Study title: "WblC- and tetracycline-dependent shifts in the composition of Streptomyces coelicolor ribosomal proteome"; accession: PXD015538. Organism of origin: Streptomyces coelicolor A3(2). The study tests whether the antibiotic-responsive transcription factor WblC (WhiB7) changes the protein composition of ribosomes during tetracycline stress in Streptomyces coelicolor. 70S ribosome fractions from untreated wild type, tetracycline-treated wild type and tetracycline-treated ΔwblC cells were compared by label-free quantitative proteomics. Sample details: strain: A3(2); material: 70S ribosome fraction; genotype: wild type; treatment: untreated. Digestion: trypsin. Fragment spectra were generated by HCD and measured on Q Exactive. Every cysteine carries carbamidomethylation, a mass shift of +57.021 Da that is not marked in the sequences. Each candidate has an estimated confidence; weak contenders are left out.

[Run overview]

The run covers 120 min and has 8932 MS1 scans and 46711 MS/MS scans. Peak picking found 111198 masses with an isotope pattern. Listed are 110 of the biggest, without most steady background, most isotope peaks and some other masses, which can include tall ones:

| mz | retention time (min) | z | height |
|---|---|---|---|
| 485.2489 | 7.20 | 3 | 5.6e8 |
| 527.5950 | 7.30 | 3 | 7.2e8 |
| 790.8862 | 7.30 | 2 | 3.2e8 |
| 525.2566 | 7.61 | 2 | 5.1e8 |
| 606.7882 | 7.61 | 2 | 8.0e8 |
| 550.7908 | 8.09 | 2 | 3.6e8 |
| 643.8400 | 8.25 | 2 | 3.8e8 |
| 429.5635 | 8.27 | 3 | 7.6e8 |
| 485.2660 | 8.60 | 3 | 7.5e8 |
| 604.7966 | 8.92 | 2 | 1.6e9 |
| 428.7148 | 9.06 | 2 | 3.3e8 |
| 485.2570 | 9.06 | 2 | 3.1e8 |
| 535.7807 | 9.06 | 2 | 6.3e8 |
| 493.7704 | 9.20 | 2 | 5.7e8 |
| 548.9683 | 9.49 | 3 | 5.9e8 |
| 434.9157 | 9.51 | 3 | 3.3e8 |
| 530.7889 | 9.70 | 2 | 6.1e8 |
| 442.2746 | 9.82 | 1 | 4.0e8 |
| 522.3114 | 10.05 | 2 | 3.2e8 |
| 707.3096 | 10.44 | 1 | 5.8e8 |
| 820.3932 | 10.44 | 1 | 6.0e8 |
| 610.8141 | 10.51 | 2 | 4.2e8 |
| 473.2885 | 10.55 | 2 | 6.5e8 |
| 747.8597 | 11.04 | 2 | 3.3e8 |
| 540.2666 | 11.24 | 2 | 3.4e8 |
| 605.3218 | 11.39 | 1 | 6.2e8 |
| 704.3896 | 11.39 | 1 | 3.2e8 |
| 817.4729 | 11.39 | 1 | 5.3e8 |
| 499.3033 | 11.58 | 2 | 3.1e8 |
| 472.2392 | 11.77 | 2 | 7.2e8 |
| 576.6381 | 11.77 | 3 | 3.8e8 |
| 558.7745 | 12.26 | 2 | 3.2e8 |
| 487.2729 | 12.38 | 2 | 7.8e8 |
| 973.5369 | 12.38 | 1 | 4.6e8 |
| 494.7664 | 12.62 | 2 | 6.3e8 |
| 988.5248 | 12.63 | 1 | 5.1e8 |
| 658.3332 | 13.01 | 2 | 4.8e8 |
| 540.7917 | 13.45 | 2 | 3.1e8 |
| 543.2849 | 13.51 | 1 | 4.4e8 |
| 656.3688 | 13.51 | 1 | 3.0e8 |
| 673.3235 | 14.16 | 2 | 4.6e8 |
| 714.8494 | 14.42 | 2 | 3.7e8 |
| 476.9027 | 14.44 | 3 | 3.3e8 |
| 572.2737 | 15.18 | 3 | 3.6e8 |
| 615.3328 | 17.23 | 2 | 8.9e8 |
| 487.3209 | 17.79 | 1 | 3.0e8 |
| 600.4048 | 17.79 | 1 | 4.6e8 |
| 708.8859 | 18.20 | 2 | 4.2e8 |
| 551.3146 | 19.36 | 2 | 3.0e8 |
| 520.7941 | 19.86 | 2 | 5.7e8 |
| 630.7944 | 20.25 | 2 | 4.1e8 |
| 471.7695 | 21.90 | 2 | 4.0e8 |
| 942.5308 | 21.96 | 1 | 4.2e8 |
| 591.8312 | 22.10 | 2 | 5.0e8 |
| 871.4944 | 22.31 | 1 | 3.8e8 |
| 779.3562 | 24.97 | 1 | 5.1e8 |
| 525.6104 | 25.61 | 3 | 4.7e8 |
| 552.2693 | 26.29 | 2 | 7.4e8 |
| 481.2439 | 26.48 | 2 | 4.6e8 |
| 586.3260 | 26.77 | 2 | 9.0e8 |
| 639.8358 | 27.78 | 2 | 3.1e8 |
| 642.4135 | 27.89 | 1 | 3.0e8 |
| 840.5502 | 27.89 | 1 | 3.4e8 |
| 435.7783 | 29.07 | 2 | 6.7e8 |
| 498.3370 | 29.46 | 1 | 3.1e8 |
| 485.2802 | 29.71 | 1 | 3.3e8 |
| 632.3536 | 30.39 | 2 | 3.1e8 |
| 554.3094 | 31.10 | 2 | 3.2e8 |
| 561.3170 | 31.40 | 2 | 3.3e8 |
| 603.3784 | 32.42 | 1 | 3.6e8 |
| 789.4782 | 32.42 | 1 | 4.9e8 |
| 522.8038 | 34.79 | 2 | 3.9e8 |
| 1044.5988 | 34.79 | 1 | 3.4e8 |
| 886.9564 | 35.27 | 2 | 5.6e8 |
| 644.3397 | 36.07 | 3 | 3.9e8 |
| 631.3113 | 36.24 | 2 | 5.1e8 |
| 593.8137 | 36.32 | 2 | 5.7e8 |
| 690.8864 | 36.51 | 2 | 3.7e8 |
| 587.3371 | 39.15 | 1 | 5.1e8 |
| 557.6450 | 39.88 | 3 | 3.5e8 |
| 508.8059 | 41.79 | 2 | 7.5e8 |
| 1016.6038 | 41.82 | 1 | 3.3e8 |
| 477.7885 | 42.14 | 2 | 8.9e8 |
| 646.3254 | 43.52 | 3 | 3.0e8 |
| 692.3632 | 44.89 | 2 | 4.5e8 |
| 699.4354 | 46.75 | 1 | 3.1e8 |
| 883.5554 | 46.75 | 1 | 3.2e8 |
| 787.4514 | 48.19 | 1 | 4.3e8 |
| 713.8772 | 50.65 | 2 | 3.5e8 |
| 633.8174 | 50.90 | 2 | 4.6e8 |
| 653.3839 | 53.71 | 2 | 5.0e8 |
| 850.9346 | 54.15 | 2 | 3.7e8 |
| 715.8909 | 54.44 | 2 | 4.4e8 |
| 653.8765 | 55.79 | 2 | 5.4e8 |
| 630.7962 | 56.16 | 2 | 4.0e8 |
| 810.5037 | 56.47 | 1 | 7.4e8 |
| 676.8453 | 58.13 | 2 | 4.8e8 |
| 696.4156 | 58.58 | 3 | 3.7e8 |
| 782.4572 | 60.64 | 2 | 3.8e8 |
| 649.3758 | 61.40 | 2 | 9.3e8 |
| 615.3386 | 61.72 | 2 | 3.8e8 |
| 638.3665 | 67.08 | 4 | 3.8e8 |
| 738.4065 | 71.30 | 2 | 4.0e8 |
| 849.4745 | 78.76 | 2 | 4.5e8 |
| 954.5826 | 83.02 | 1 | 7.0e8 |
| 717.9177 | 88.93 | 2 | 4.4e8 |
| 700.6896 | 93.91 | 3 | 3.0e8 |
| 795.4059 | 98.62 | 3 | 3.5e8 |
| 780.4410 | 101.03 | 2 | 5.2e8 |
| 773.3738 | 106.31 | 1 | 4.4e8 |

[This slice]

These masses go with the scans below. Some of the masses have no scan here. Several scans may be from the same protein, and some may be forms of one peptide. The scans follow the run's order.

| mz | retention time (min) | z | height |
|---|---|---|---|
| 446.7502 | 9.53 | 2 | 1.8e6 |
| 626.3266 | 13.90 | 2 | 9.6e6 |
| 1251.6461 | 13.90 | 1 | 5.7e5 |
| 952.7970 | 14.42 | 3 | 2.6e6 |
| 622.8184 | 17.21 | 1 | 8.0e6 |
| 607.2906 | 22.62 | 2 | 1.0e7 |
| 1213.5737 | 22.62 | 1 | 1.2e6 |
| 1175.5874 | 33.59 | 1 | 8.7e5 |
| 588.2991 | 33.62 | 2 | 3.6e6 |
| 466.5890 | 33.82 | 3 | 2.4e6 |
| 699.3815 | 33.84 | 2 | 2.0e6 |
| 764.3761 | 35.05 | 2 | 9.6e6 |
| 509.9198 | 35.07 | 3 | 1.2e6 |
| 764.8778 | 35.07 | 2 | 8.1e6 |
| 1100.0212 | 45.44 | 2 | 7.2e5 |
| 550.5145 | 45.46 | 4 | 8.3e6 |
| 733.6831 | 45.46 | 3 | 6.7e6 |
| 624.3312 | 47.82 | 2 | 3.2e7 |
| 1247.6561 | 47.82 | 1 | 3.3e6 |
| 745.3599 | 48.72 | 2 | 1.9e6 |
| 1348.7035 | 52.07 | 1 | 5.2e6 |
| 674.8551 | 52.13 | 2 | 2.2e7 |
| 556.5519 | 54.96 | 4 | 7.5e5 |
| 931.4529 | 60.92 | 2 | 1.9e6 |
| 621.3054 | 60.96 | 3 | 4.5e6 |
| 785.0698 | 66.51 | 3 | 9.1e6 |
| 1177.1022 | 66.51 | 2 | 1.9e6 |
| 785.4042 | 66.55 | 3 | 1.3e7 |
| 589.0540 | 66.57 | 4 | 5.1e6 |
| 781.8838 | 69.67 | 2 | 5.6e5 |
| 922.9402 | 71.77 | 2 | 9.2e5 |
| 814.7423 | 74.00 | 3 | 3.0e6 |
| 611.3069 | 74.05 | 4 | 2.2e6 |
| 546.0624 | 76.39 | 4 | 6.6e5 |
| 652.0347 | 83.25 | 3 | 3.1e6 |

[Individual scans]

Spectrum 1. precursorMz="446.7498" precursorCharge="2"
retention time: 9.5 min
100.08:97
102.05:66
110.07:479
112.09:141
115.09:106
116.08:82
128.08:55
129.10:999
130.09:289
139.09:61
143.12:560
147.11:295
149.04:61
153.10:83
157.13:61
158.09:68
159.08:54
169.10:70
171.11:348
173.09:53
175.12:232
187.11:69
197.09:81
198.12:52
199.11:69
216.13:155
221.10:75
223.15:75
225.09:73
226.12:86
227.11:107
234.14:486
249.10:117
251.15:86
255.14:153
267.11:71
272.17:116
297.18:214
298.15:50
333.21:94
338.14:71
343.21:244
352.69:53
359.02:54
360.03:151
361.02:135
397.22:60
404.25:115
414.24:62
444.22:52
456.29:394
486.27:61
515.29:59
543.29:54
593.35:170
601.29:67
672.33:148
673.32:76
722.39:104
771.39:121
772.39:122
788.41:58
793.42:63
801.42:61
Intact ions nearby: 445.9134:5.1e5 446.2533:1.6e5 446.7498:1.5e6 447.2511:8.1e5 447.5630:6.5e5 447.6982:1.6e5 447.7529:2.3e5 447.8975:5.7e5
Ranked matches: {"VAEHLAPR": 0.99}
Identified fragments:
mz,ion
102.05,immonium E
110.07,immonium H
112.09,immonium R-NH3
143.12,a2
153.10,b2-H2O
158.09,y1-NH3
171.11,b2
175.12,y1
255.14,y2-NH3
272.17,y2
297.18,y5++
338.14,internal AEH
343.21,y3
352.69,y6-H2O++
397.22,y7++
456.29,y4
593.35,y5
722.39,y6
793.42,y7

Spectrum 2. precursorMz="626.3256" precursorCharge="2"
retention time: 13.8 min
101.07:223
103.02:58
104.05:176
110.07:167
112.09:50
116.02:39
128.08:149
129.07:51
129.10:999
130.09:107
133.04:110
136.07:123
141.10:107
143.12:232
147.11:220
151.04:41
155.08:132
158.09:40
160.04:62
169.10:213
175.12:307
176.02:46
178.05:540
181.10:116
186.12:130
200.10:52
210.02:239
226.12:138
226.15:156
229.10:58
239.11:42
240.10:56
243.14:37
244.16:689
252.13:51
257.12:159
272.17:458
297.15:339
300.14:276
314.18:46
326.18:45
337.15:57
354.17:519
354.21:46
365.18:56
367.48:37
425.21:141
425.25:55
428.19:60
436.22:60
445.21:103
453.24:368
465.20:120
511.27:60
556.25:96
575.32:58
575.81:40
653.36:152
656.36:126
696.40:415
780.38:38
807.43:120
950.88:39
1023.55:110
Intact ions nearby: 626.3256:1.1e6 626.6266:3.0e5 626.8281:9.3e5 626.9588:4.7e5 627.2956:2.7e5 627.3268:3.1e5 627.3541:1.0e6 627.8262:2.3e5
Ranked matches: {"MPAQQPGAQVPK": 0.99}
Identified fragments:
mz,ion
101.07,immonium Q
104.05,immonium M
129.10,y1-H2O
130.09,y1-NH3
147.11,y1
226.12,internal PGA
226.15,y2-H2O
229.10,b2
244.16,y2
257.12,internal GAQ
297.15,internal PAQ
300.14,b3
354.17,internal QQP
428.19,b4
453.24,internal PGAQV
556.25,b5
696.40,y7
807.43,y8-NH3
1023.55,y10

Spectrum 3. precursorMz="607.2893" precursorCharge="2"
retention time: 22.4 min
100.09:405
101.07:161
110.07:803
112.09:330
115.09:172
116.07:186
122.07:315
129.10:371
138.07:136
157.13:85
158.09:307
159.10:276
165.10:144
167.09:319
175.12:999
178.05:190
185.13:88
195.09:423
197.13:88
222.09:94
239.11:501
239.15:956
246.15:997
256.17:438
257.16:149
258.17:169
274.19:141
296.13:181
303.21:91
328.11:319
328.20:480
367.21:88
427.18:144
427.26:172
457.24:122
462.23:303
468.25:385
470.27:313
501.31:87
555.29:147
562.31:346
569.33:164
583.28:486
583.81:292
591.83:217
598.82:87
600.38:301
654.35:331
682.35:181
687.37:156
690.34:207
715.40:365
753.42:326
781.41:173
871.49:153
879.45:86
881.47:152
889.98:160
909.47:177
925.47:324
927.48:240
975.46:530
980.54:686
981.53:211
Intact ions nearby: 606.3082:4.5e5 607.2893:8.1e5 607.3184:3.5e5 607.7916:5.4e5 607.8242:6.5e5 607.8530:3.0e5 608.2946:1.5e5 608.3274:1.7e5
Ranked matches: {"THGLDLDTDAR": 0.99}
Identified fragments:
mz,ion
110.07,immonium H
112.09,immonium R-NH3
158.09,y1-NH3
175.12,y1
239.11,b2
246.15,y2
296.13,b3
462.23,y4
690.34,y6
975.46,y9

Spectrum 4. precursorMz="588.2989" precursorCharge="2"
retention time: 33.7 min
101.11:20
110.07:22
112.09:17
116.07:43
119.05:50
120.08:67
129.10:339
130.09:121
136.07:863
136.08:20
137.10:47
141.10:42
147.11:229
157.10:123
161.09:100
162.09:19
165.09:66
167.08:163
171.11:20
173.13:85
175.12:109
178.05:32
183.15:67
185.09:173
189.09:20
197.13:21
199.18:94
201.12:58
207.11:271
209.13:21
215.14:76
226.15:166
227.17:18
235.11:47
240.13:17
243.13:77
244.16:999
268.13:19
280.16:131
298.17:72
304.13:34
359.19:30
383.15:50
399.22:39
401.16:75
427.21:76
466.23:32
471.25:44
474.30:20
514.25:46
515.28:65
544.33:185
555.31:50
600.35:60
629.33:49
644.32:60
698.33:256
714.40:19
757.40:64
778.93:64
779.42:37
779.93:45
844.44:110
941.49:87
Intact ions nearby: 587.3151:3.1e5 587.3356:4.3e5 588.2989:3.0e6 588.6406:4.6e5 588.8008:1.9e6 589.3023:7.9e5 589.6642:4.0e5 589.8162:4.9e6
Ranked matches: {"YAPSLEGVDPK": 0.99}
Identified fragments:
mz,ion
101.11,immonium K
129.10,y1-H2O
130.09,y1-NH3
136.07,immonium Y
147.11,y1
157.10,internal GV
167.08,internal PS-H2O
173.13,internal SL-CO
185.09,internal PS
201.12,internal SL
207.11,a2
215.14,internal LE-CO
226.15,y2-H2O
235.11,b2
243.13,internal LE
244.16,y2
280.16,internal PSL-H2O
298.17,internal PSL
359.19,y3
399.22,internal LEGV
401.16,internal EGVD
427.21,internal PSLE
471.25,y9++
515.28,y5
644.32,y6
757.40,y7
844.44,y8
941.49,y9

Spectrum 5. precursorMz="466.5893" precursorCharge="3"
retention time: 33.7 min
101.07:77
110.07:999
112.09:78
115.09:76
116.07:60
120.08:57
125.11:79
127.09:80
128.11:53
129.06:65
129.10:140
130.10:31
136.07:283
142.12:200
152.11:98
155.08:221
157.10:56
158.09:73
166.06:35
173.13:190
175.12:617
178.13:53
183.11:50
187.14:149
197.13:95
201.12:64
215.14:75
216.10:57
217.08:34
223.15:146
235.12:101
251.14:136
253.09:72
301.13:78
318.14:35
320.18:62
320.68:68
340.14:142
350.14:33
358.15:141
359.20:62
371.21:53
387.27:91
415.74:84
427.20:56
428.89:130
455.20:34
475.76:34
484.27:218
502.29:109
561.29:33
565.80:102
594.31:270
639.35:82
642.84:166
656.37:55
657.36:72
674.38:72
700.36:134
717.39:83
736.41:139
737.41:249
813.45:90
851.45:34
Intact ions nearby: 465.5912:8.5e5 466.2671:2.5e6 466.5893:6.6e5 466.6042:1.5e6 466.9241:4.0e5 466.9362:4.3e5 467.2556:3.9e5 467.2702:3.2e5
Ranked matches: {"LPGYHLSELGRR": 0.99}
Identified fragments:
mz,ion
110.07,immonium H
112.09,immonium R-NH3
127.09,internal PG-CO
136.07,immonium Y
155.08,internal PG
158.09,y1-NH3
173.13,internal LS-CO
175.12,y1
183.11,internal LS-H2O
201.12,internal LS
217.08,internal SE
301.13,internal YH
318.14,internal PGY
358.15,internal GYH
359.20,y6++
371.21,y3-NH3
415.74,y7++
428.89,y11+++
455.20,internal PGYH
475.76,y8-NH3++
484.27,y8++
565.80,y9++
594.31,y10++
642.84,y11++
700.36,y6-NH3
717.39,y6
813.45,y7-NH3

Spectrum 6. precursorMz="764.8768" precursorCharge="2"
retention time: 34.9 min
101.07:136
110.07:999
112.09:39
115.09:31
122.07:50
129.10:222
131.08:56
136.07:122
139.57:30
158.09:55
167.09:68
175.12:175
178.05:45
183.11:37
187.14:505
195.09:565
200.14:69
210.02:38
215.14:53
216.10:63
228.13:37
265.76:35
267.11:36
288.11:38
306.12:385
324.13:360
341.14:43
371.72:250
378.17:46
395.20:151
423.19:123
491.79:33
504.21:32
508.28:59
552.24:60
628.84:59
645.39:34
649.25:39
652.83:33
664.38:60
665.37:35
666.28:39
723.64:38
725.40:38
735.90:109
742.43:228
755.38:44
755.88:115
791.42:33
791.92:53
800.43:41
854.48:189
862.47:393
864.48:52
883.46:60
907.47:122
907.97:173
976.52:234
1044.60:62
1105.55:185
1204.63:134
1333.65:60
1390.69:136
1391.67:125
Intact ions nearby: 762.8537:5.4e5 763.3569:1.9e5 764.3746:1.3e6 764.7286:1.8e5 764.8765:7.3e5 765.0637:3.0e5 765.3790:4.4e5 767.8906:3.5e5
Ranked matches: {"HGEVENPTGVLYGR isolated at M+1": 0.99}
Identified fragments:
mz,ion
110.07,immonium H
112.09,immonium R-NH3
136.07,immonium Y
158.09,y1-NH3
167.09,a2
175.12,y1
195.09,b2
306.12,b3-H2O
324.13,b3
341.14,internal ENP
378.17,y3-NH3
395.20,y3
423.19,b4
508.28,y4
552.24,b5
649.25,b6-NH3
664.38,y6
666.28,b6
755.38,p-H2O++
755.88,p-H2O++ isotope
862.47,y8
976.52,y9
1105.55,y10
1204.63,y11
1333.65,y12
1390.69,y13

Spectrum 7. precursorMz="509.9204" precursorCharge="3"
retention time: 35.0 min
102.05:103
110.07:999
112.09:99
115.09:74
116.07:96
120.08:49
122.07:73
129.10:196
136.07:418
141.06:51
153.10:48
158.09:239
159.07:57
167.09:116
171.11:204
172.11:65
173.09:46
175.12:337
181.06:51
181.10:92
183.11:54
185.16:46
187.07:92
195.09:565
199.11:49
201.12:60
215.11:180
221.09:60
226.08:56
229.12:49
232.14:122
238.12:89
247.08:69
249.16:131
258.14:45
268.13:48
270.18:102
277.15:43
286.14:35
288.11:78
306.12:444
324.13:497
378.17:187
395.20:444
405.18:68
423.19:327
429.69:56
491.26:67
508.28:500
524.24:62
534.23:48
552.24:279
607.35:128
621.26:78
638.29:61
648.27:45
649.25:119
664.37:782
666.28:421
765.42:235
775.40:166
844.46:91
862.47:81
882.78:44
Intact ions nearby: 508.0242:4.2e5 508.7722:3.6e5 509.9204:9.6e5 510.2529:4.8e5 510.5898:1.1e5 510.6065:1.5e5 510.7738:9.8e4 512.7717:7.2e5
Ranked matches: {"HGEVENPTGVLYGR": 0.99}
Identified fragments:
mz,ion
102.05,immonium E
110.07,immonium H
112.09,immonium R-NH3
136.07,immonium Y
141.06,internal TG-H2O
158.09,y1-NH3
159.07,internal TG
167.09,a2
171.11,internal PT-CO
175.12,y1
181.10,internal PT-H2O
187.07,internal GE
195.09,b2
199.11,internal PT
201.12,internal EV-CO
215.11,y2-NH3
221.09,internal YG
229.12,internal EV
232.14,y2
249.16,internal LY-CO
258.14,internal TGV
268.13,internal GEV-H2O
270.18,internal GVL
277.15,internal LY
286.14,internal GEV
306.12,b3-H2O
324.13,b3
378.17,y3-NH3
395.20,y3
405.18,b4-H2O
423.19,b4
491.26,y4-NH3
508.28,y4
524.24,a5
534.23,b5-H2O
552.24,b5
607.35,y5
638.29,a6
648.27,b6-H2O
649.25,b6-NH3
664.37,y6
666.28,b6
765.42,y7
844.46,y8-H2O
862.47,y8

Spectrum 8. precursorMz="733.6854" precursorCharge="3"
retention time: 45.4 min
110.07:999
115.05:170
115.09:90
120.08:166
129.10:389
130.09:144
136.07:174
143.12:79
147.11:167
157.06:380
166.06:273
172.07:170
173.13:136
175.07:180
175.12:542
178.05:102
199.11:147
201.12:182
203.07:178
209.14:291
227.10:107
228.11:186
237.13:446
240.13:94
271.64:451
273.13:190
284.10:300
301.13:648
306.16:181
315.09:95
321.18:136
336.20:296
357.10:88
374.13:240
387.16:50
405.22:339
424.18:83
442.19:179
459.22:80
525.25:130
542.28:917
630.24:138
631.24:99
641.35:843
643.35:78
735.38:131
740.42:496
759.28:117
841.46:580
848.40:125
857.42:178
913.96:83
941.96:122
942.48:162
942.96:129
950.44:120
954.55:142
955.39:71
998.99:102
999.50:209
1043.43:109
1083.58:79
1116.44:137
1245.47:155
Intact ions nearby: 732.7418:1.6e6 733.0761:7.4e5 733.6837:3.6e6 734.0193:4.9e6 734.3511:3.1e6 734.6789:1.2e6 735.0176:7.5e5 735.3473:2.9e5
Ranked matches: {"SDNGIQDRDDELTVVHVMR": 0.99}
Identified fragments:
mz,ion
110.07,immonium H
172.07,internal NG
173.13,internal TV-CO
175.07,a2
175.12,y1
201.12,internal TV
203.07,b2
209.14,internal VH-CO
237.13,internal VH
271.64,y4++
306.16,y2
321.18,y5++
336.20,internal VVH
357.10,b4-NH3
374.13,b4
387.16,internal DRD
405.22,y3
525.25,y4-NH3
542.28,y4
641.35,y5
735.38,y12++
740.42,y6
841.46,y7
848.40,y14-NH3++
941.96,y16++
954.55,y8
998.99,y17++
999.50,y17++ isotope
1083.58,y9
1116.44,b10

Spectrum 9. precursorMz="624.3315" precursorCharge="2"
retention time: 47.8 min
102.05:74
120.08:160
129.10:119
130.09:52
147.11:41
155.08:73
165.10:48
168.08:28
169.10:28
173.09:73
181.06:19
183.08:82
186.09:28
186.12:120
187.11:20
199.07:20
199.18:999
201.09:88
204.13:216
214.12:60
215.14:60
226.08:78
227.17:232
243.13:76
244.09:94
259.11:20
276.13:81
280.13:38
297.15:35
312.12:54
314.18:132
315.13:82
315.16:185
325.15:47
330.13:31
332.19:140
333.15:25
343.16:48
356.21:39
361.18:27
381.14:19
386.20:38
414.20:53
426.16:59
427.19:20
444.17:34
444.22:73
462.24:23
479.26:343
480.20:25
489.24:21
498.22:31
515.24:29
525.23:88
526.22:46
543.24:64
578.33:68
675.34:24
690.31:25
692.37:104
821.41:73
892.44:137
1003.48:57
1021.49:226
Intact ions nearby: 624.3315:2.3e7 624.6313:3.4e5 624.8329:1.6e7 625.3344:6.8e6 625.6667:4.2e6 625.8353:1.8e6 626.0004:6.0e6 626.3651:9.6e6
Ranked matches: {"LIEAENVFQGK": 0.99}
Identified fragments:
mz,ion
102.05,immonium E
120.08,immonium F
129.10,y1-H2O
130.09,y1-NH3
147.11,y1
173.09,internal EA-CO
183.08,internal EA-H2O
186.09,internal QG
186.12,y2-H2O
187.11,y2-NH3
199.18,a2
201.09,internal EA
204.13,y2
214.12,internal NV
215.14,internal IE-CO
226.08,internal EN-H2O
227.17,b2
243.13,internal IE
244.09,internal EN
276.13,internal FQ
312.12,internal EAE-H2O
314.18,y3-H2O
315.13,internal AEN
315.16,y3-NH3
325.15,internal ENV-H2O
330.13,internal EAE
332.19,y3
333.15,internal FQG
343.16,internal ENV
356.21,b3
361.18,internal NVF
414.20,internal AENV
444.17,internal EAEN
479.26,y4
489.24,internal NVFQ
578.33,y5
675.34,y6-NH3
692.37,y6
821.41,y7
892.44,y8
1003.48,y9-H2O
1021.49,y9

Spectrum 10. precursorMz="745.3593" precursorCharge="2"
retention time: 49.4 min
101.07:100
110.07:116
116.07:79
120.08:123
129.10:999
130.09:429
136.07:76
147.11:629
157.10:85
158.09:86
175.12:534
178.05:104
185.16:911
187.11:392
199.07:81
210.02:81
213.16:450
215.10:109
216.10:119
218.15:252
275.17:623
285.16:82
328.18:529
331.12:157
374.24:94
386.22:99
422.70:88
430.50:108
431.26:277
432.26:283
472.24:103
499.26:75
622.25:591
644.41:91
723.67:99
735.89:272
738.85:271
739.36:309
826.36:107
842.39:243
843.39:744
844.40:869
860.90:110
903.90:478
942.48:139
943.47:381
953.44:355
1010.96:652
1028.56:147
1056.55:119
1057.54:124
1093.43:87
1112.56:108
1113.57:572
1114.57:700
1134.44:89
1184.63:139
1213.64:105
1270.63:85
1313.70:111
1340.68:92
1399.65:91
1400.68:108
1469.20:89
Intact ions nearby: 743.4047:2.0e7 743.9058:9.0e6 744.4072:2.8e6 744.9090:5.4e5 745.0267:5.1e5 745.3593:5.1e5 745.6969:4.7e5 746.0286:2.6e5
Ranked matches: no confident match

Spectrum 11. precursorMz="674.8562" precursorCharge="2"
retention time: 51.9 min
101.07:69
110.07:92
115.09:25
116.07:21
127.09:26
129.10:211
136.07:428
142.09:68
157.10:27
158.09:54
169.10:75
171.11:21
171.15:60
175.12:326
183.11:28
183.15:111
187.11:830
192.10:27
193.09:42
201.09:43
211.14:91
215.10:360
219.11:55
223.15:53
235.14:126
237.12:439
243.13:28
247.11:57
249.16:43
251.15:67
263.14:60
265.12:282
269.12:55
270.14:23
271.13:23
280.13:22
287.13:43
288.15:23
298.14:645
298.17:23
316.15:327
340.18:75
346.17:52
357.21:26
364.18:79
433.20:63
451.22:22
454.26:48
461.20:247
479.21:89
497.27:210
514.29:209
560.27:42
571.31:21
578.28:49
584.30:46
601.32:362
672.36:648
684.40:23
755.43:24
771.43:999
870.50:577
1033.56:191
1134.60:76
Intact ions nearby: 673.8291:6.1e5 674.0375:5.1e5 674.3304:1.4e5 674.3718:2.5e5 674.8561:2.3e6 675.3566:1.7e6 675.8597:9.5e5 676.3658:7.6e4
Ranked matches: {"DVTYVVASPLER": 0.99}
Identified fragments:
mz,ion
136.07,immonium Y
158.09,y1-NH3
171.11,internal VA
175.12,y1
183.15,internal PL-CO
187.11,a2
211.14,internal PL
215.10,b2
235.14,internal YV-CO
237.12,internal TY-CO
243.13,internal LE
247.11,internal TY-H2O
263.14,internal YV
265.12,internal TY
287.13,y2-NH3
288.15,a3
298.14,b3-H2O
316.15,b3
340.18,internal PLE
346.17,internal VTY-H2O
357.21,internal VVAS
364.18,internal VTY
451.22,a4
461.20,b4-H2O
479.21,b4
497.27,y4-NH3
514.29,y4
560.27,b5-H2O
578.28,b5
584.30,y5-NH3
601.32,y5
672.36,y6
771.43,y7
870.50,y8
1033.56,y9
1134.60,y10

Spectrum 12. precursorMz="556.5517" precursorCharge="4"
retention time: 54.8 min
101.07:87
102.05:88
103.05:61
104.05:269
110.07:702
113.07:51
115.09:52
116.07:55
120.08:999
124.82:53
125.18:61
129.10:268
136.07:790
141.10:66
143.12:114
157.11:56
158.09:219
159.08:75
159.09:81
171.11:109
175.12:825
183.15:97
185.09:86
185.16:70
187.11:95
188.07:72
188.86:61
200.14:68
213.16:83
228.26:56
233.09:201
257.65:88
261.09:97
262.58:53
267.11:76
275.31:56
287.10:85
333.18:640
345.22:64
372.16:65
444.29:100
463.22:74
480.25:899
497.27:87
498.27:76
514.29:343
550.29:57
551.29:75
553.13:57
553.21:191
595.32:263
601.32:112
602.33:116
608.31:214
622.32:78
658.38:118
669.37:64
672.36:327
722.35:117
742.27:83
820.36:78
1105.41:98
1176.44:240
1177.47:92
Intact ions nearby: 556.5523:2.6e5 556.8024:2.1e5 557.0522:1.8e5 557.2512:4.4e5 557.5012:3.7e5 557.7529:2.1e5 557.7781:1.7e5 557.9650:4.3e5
Ranked matches: {"VAEHLAPRDVTYVVASPLER isolated at M+1": 0.90}
Identified fragments:
mz,ion
102.05,immonium E
110.07,immonium H
136.07,immonium Y
143.12,a2
157.11,y1-H2O
158.09,y1-NH3
171.11,b2
175.12,y1
257.65,y4++
497.27,y4-NH3
514.29,y4
550.29,b5
551.29,b5 isotope
595.32,b11++
601.32,y5
602.33,y5 isotope
672.36,y6

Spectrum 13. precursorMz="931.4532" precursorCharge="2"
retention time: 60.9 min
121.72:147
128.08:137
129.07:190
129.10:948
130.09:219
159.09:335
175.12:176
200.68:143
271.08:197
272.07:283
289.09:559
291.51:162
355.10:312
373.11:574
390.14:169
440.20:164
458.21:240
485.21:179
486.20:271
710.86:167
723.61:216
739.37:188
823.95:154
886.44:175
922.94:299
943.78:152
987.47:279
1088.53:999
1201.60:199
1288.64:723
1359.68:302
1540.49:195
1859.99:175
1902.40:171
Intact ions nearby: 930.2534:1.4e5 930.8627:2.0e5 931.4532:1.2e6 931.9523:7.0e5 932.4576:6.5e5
Ranked matches: {"QCTLASLTTFTYRGDK": 0.99}
Identified fragments:
mz,ion
129.10,y1-H2O
130.09,y1-NH3
271.08,b2-H2O
272.07,b2-NH3
289.09,b2
373.11,b3-NH3
390.14,b3
485.21,b4-H2O
486.20,b4-NH3
739.37,y6
886.44,y7
922.94,p-NH3++
987.47,y8
1088.53,y9
1201.60,y10
1288.64,y11
1359.68,y12

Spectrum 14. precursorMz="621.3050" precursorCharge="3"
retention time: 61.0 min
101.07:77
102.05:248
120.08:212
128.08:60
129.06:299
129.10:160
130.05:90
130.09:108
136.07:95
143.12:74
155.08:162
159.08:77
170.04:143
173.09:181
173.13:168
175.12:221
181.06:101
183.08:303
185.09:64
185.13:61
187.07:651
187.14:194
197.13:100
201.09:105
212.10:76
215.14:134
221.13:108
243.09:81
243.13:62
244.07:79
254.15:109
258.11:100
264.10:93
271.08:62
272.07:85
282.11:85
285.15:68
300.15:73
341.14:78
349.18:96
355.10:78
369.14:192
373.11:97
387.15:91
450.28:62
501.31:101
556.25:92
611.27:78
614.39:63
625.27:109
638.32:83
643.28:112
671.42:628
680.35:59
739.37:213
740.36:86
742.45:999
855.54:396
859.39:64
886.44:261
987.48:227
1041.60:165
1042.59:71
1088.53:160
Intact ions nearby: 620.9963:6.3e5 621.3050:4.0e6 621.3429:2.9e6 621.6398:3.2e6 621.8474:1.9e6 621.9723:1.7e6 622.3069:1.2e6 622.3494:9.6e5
The same neutral mass as scan 13, in a different charge state and at about the same time. Shared peaks include scan 13's y6, y7, y8 and y9.
Ranked matches: {"QCTLASLTTFTYRGDK": 0.90}
Identified fragments:
mz,ion
101.07,a1
120.08,immonium F
129.10,y1-H2O
130.09,y1-NH3
136.07,immonium Y
271.08,b2-H2O
272.07,b2-NH3
373.11,b3-NH3
556.25,b5-H2O
638.32,y5
643.28,b6-H2O
680.35,y12++
739.37,y6
886.44,y7
987.48,y8
1088.53,y9

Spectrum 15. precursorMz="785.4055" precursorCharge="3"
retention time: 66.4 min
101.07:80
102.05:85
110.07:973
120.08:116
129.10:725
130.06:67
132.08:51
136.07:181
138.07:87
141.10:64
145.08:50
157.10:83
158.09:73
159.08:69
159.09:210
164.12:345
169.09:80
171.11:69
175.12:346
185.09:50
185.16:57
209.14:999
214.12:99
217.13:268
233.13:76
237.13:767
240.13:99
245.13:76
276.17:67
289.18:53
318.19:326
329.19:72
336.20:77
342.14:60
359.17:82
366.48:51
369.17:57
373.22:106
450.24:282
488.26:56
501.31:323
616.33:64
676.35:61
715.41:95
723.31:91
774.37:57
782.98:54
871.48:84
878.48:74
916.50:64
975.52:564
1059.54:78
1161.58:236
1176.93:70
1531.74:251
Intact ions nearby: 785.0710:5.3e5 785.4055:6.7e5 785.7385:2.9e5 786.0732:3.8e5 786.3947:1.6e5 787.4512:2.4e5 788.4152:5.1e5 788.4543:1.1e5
Ranked matches: {"HVVNPFKPSWGEPYVDQVVR isolated at M+1": 0.99}
Identified fragments:
mz,ion
101.07,immonium Q
102.05,immonium E
110.07,immonium H
120.08,immonium F
136.07,immonium Y
157.10,internal PS-CO
158.09,y1-NH3
159.09,immonium W
175.12,y1
185.09,internal PS
209.14,a2
214.12,internal VN
217.13,internal PF-CO
237.13,b2
245.13,internal PF
276.17,internal FK
318.19,b3-H2O
336.20,b3
359.17,internal NPF
373.22,internal PFK
450.24,b4
488.26,y8++
501.31,y4
616.33,y5
676.35,b6-H2O
715.41,y6
878.48,y7
975.52,y8
1161.58,y10
1531.74,y13

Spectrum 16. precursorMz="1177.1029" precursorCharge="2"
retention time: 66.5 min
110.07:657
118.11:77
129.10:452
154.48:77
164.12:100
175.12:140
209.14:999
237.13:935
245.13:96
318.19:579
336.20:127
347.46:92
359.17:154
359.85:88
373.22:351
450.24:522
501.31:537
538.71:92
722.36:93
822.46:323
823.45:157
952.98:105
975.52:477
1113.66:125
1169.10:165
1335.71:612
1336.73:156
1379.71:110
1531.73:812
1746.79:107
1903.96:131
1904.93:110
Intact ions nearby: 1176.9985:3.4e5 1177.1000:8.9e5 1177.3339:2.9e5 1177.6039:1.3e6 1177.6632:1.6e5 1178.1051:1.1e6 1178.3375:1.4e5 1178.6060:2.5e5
Ranked matches: {"HVVNPFKPSWGEPYVDQVVR": 0.90}
Identified fragments:
mz,ion
110.07,immonium H
175.12,y1
209.14,a2
237.13,b2
245.13,internal PF
318.19,b3-H2O
336.20,b3
359.17,internal NPF
373.22,internal PFK
450.24,b4
501.31,y4
822.46,b7
975.52,y8
1531.73,y13
1903.96,y16

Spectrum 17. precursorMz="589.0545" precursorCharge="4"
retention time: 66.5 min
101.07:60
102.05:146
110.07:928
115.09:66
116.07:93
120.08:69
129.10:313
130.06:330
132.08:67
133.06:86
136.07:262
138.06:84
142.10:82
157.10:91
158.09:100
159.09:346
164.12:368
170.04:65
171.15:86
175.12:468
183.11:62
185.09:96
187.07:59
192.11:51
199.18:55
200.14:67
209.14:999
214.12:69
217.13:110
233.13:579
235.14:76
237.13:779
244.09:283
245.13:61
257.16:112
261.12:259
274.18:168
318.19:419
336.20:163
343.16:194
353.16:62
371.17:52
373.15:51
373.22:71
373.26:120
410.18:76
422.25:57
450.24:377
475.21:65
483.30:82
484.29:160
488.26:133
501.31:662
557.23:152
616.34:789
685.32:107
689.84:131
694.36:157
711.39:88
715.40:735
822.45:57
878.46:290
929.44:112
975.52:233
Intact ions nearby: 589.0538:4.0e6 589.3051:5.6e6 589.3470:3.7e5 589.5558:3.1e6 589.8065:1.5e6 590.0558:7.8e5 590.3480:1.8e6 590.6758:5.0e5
Same neutral mass as scan 16, at another charge and at about the same time. Shared peaks include that scan's b2, b3, b4, b7, y1, y4 and y8.
Ranked matches: {"HVVNPFKPSWGEPYVDQVVR": 0.99}
Identified fragments:
mz,ion
101.07,immonium Q
102.05,immonium E
110.07,immonium H
120.08,immonium F
136.07,immonium Y
157.10,internal PS-CO
158.09,y1-NH3
159.09,immonium W
175.12,y1
185.09,internal PS
187.07,internal GE
209.14,a2
214.12,internal VN
217.13,internal PF-CO
233.13,internal PY-CO
237.13,b2
244.09,internal DQ
245.13,internal PF
257.16,y2-NH3
261.12,internal PY
274.18,y2
318.19,b3-H2O
336.20,b3
343.16,internal VDQ
353.16,internal PSW-H2O
371.17,internal PSW
373.15,internal WGE
373.22,internal PFK
422.25,a4
450.24,b4
475.21,internal PYVD
483.30,y4-H2O
484.29,y4-NH3
488.26,y8++
501.31,y4
557.23,internal PSWGE
616.34,y5
689.84,b12++
694.36,b6
715.40,y6
822.45,b7
878.46,y7
975.52,y8

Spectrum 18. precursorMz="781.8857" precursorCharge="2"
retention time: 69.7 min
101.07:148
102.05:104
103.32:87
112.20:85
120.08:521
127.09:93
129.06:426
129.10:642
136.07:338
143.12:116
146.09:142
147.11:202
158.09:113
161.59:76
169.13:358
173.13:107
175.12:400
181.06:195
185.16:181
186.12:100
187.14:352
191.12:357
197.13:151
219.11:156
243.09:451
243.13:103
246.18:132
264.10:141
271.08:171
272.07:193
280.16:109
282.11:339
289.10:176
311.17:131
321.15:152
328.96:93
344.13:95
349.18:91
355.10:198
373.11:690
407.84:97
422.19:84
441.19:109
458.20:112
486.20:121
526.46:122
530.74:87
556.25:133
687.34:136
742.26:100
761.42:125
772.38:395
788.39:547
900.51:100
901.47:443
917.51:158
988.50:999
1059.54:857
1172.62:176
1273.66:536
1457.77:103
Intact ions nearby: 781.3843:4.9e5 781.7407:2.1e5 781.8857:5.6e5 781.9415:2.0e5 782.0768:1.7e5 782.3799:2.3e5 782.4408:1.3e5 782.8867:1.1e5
Ranked matches: {"QCTLASLTTFTYR isolated at M+1": 0.99}
Identified fragments:
mz,ion
101.07,a1
120.08,immonium F
136.07,immonium Y
158.09,y1-NH3
175.12,y1
271.08,b2-H2O
272.07,b2-NH3
289.10,b2
321.15,y2-NH3
373.11,b3-NH3
486.20,b4-NH3
556.25,b5-H2O
687.34,y5
772.38,p-H2O++
788.39,y6
901.47,y7
988.50,y8
1059.54,y9
1172.62,y10
1273.66,y11

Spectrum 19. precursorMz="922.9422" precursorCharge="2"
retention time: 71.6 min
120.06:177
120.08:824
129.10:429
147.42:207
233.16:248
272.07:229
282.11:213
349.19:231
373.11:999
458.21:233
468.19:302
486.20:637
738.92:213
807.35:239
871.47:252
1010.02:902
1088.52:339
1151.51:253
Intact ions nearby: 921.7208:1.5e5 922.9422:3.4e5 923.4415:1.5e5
Relative to scan 13, this peptide measures about 17.02 Da lighter. Recurring here: scan 13's y9. Shifted by that mass: scan 13's b2 to 272.07, b3 to 373.11.
Ranked matches: {"(pyro)-QCTLASLTTFTYRGDK": 0.90}
Identified fragments:
mz,ion
120.08,immonium F
129.10,y1-H2O
272.07,b2
373.11,b3
458.21,a4
468.19,b4-H2O
486.20,b4
1088.52,y9

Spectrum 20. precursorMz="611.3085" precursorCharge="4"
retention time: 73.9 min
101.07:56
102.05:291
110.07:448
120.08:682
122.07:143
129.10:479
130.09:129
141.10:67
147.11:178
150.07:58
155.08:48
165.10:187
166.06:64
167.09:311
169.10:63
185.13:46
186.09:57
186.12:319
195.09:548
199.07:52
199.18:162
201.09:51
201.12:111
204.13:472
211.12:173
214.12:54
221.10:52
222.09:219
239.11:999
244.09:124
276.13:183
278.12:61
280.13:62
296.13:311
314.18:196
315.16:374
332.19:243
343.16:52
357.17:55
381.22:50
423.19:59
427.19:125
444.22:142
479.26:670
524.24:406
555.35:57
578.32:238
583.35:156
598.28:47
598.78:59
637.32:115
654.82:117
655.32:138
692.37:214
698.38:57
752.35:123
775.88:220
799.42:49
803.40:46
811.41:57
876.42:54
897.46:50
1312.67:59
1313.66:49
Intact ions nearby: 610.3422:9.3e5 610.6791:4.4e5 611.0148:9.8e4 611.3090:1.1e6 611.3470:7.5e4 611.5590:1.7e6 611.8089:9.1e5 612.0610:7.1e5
Against scan 9, the neutral mass is about 1194.56 Da heavier. The peaks in common include that scan's y1, y2, y3, y4, y5 and y6.
Ranked matches: {"THGLDLDTDARLIEAENVFQGK": 0.99}
Identified fragments:
mz,ion
101.07,immonium Q
102.05,immonium E
110.07,immonium H
120.08,immonium F
129.10,y1-H2O
130.09,y1-NH3
147.11,y1
167.09,internal HG-CO
186.09,internal QG
186.12,y2-H2O
195.09,internal HG
201.09,internal EA
204.13,y2
211.12,a2
214.12,internal NV
221.10,b2-H2O
239.11,b2
244.09,internal EN
276.13,internal FQ
278.12,b3-H2O
296.13,b3
314.18,y3-H2O
315.16,y3-NH3
332.19,y3
423.19,internal HGLD
444.22,internal TDAR
479.26,y4
524.24,b5
578.32,y5
598.28,b11++
598.78,b11++ isotope
637.32,b6
654.82,b12++
655.32,b18+++
692.37,y6
752.35,b7
775.88,b14++
803.40,y7-H2O
811.41,b15++

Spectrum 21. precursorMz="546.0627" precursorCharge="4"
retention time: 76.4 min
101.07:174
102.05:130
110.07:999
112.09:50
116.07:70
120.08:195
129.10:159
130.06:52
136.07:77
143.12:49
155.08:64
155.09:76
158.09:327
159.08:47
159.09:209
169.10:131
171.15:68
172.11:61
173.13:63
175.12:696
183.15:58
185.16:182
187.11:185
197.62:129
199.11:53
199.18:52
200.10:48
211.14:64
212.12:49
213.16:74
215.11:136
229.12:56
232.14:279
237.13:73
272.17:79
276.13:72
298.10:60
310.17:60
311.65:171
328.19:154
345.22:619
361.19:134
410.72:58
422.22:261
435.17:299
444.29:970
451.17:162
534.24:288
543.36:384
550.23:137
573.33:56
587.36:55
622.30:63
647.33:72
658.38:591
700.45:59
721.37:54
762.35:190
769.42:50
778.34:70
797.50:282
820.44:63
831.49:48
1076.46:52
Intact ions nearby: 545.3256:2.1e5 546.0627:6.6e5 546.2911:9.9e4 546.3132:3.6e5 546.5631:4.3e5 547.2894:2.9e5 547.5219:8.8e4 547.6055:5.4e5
Ranked matches: {"ARGHEAVVVSHQLPIWILR": 0.99}
Identified fragments:
mz,ion
101.07,immonium Q
102.05,immonium E
110.07,immonium H
112.09,immonium R-NH3
158.09,y1-NH3
159.09,immonium W
175.12,y1
276.13,b5++
311.65,b6++
361.19,b7++
410.72,b8++
422.22,b4
534.24,b5-NH3
587.36,y4
622.30,b6
700.45,y5
721.37,b7
797.50,y6
820.44,b8

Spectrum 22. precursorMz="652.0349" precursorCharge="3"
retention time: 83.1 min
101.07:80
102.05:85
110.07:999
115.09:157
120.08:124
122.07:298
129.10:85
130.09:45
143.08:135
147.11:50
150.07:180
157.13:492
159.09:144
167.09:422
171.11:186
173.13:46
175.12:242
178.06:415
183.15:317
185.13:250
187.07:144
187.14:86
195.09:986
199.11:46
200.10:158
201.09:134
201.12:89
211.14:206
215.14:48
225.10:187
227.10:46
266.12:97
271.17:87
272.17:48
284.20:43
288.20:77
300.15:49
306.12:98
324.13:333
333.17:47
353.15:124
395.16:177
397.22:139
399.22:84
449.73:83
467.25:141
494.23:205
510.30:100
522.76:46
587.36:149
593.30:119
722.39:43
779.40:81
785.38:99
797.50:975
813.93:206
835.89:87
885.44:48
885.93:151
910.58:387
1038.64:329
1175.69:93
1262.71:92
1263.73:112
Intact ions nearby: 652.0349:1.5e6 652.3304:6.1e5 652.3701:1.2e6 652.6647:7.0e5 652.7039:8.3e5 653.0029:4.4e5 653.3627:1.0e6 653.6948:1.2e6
Against scan 21, the neutral mass is about 227.14 Da lighter. Shared peaks include scan 21's y1, y4 and y6. Moved by the same mass: that scan's b4 to 195.09 (b2 here), b6 to 395.16 (b4 here), b7 to 494.23 (b5 here), b8 to 593.30 (b6 here).
Ranked matches: {"GHEAVVVSHQLPIWILR": 0.99}
Identified fragments:
mz,ion
101.07,immonium Q
102.05,immonium E
110.07,immonium H
159.09,immonium W
167.09,a2
171.11,internal AV
175.12,y1
183.15,internal LP-CO
195.09,b2
201.09,internal EA
211.14,internal LP
225.10,internal SH
266.12,internal HQ
271.17,y2-NH3
288.20,y2
300.15,internal EAV
306.12,b3-H2O
324.13,b3
353.15,internal SHQ
395.16,b4
397.22,internal PIW
399.22,internal EAVV
449.73,b9-H2O++
494.23,b5
510.30,internal LPIW
522.76,b10++
587.36,y4
593.30,b6
779.40,b8
797.50,y6
910.58,y7
1038.64,y8
1175.69,y9

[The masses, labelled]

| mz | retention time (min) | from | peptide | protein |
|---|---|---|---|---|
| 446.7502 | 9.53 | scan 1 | VAEHLAPR | Phosphoglycerate mutase (Q9F2R9) |
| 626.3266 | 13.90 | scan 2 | MPAQQPGAQVPK | qcrC |
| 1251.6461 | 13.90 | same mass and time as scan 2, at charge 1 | MPAQQPGAQVPK | qcrC |
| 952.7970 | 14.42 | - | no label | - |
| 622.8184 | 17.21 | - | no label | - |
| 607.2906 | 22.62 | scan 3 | THGLDLDTDAR | Phosphoglycerate mutase (Q9F2R9) |
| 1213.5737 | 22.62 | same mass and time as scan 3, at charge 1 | THGLDLDTDAR | Phosphoglycerate mutase (Q9F2R9) |
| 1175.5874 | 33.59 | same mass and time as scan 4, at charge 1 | YAPSLEGVDPK | qcrC |
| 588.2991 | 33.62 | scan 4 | YAPSLEGVDPK | qcrC |
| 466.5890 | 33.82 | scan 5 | LPGYHLSELGRR | Phosphoglycerate mutase (Q9F2R9) |
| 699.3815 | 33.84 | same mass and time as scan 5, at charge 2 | LPGYHLSELGRR | Phosphoglycerate mutase (Q9F2R9) |
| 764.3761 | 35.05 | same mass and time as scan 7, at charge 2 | HGEVENPTGVLYGR | Phosphoglycerate mutase (Q9F2R9) |
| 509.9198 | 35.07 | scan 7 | HGEVENPTGVLYGR | Phosphoglycerate mutase (Q9F2R9) |
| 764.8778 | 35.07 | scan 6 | HGEVENPTGVLYGR isolated at M+1 | Phosphoglycerate mutase (Q9F2R9) |
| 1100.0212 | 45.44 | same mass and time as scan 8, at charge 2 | SDNGIQDRDDELTVVHVMR | Phosphoglycerate mutase (Q9F2R9) |
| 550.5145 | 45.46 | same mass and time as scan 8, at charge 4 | SDNGIQDRDDELTVVHVMR | Phosphoglycerate mutase (Q9F2R9) |
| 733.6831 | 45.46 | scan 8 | SDNGIQDRDDELTVVHVMR | Phosphoglycerate mutase (Q9F2R9) |
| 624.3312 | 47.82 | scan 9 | LIEAENVFQGK | Phosphoglycerate mutase (Q9F2R9) |
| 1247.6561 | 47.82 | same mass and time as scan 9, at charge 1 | LIEAENVFQGK | Phosphoglycerate mutase (Q9F2R9) |
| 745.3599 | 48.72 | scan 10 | no label | - |
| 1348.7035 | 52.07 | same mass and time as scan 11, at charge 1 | DVTYVVASPLER | Phosphoglycerate mutase (Q9F2R9) |
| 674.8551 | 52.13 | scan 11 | DVTYVVASPLER | Phosphoglycerate mutase (Q9F2R9) |
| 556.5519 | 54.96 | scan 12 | VAEHLAPRDVTYVVASPLER isolated at M+1 | Phosphoglycerate mutase (Q9F2R9) |
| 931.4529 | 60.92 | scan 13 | QCTLASLTTFTYRGDK | Phosphoglycerate mutase (Q9F2R9) |
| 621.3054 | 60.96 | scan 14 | QCTLASLTTFTYRGDK | Phosphoglycerate mutase (Q9F2R9) |
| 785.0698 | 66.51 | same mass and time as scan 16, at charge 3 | HVVNPFKPSWGEPYVDQVVR | Phosphoglycerate mutase (Q9F2R9) |
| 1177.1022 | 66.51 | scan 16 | HVVNPFKPSWGEPYVDQVVR | Phosphoglycerate mutase (Q9F2R9) |
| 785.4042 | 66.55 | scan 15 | HVVNPFKPSWGEPYVDQVVR isolated at M+1 | Phosphoglycerate mutase (Q9F2R9) |
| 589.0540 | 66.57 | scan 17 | HVVNPFKPSWGEPYVDQVVR | Phosphoglycerate mutase (Q9F2R9) |
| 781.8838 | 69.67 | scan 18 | QCTLASLTTFTYR isolated at M+1 | Phosphoglycerate mutase (Q9F2R9) |
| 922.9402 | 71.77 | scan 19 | (pyro)-QCTLASLTTFTYRGDK | Phosphoglycerate mutase (Q9F2R9) |
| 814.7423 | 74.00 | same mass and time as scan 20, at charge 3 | THGLDLDTDARLIEAENVFQGK | Phosphoglycerate mutase (Q9F2R9) |
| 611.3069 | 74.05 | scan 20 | THGLDLDTDARLIEAENVFQGK | Phosphoglycerate mutase (Q9F2R9) |
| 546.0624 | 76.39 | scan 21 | ARGHEAVVVSHQLPIWILR | Phosphoglycerate mutase (Q9F2R9) |
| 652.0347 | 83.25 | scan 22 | GHEAVVVSHQLPIWILR | Phosphoglycerate mutase (Q9F2R9) |

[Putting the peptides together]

- Scans 1, 3, 5, 6, 7, 8, 9, 11, 12, 13, 14, 15, 16, 17, 18, 19, 20, 21 and 22: 14 peptides of Phosphoglycerate mutase (SCO4470, Q9F2R9). These scans cover residues 2-46, 51-70, 81-102, 119-138, 150-168 and 184-199 of its 233 residues.
- Scans 2 and 4: 2 peptides of Cytochrome bc1 complex cytochrome c subunit (qcrC, Q9X808). These scans cover residues 94-105 and 173-183 of its 269 residues.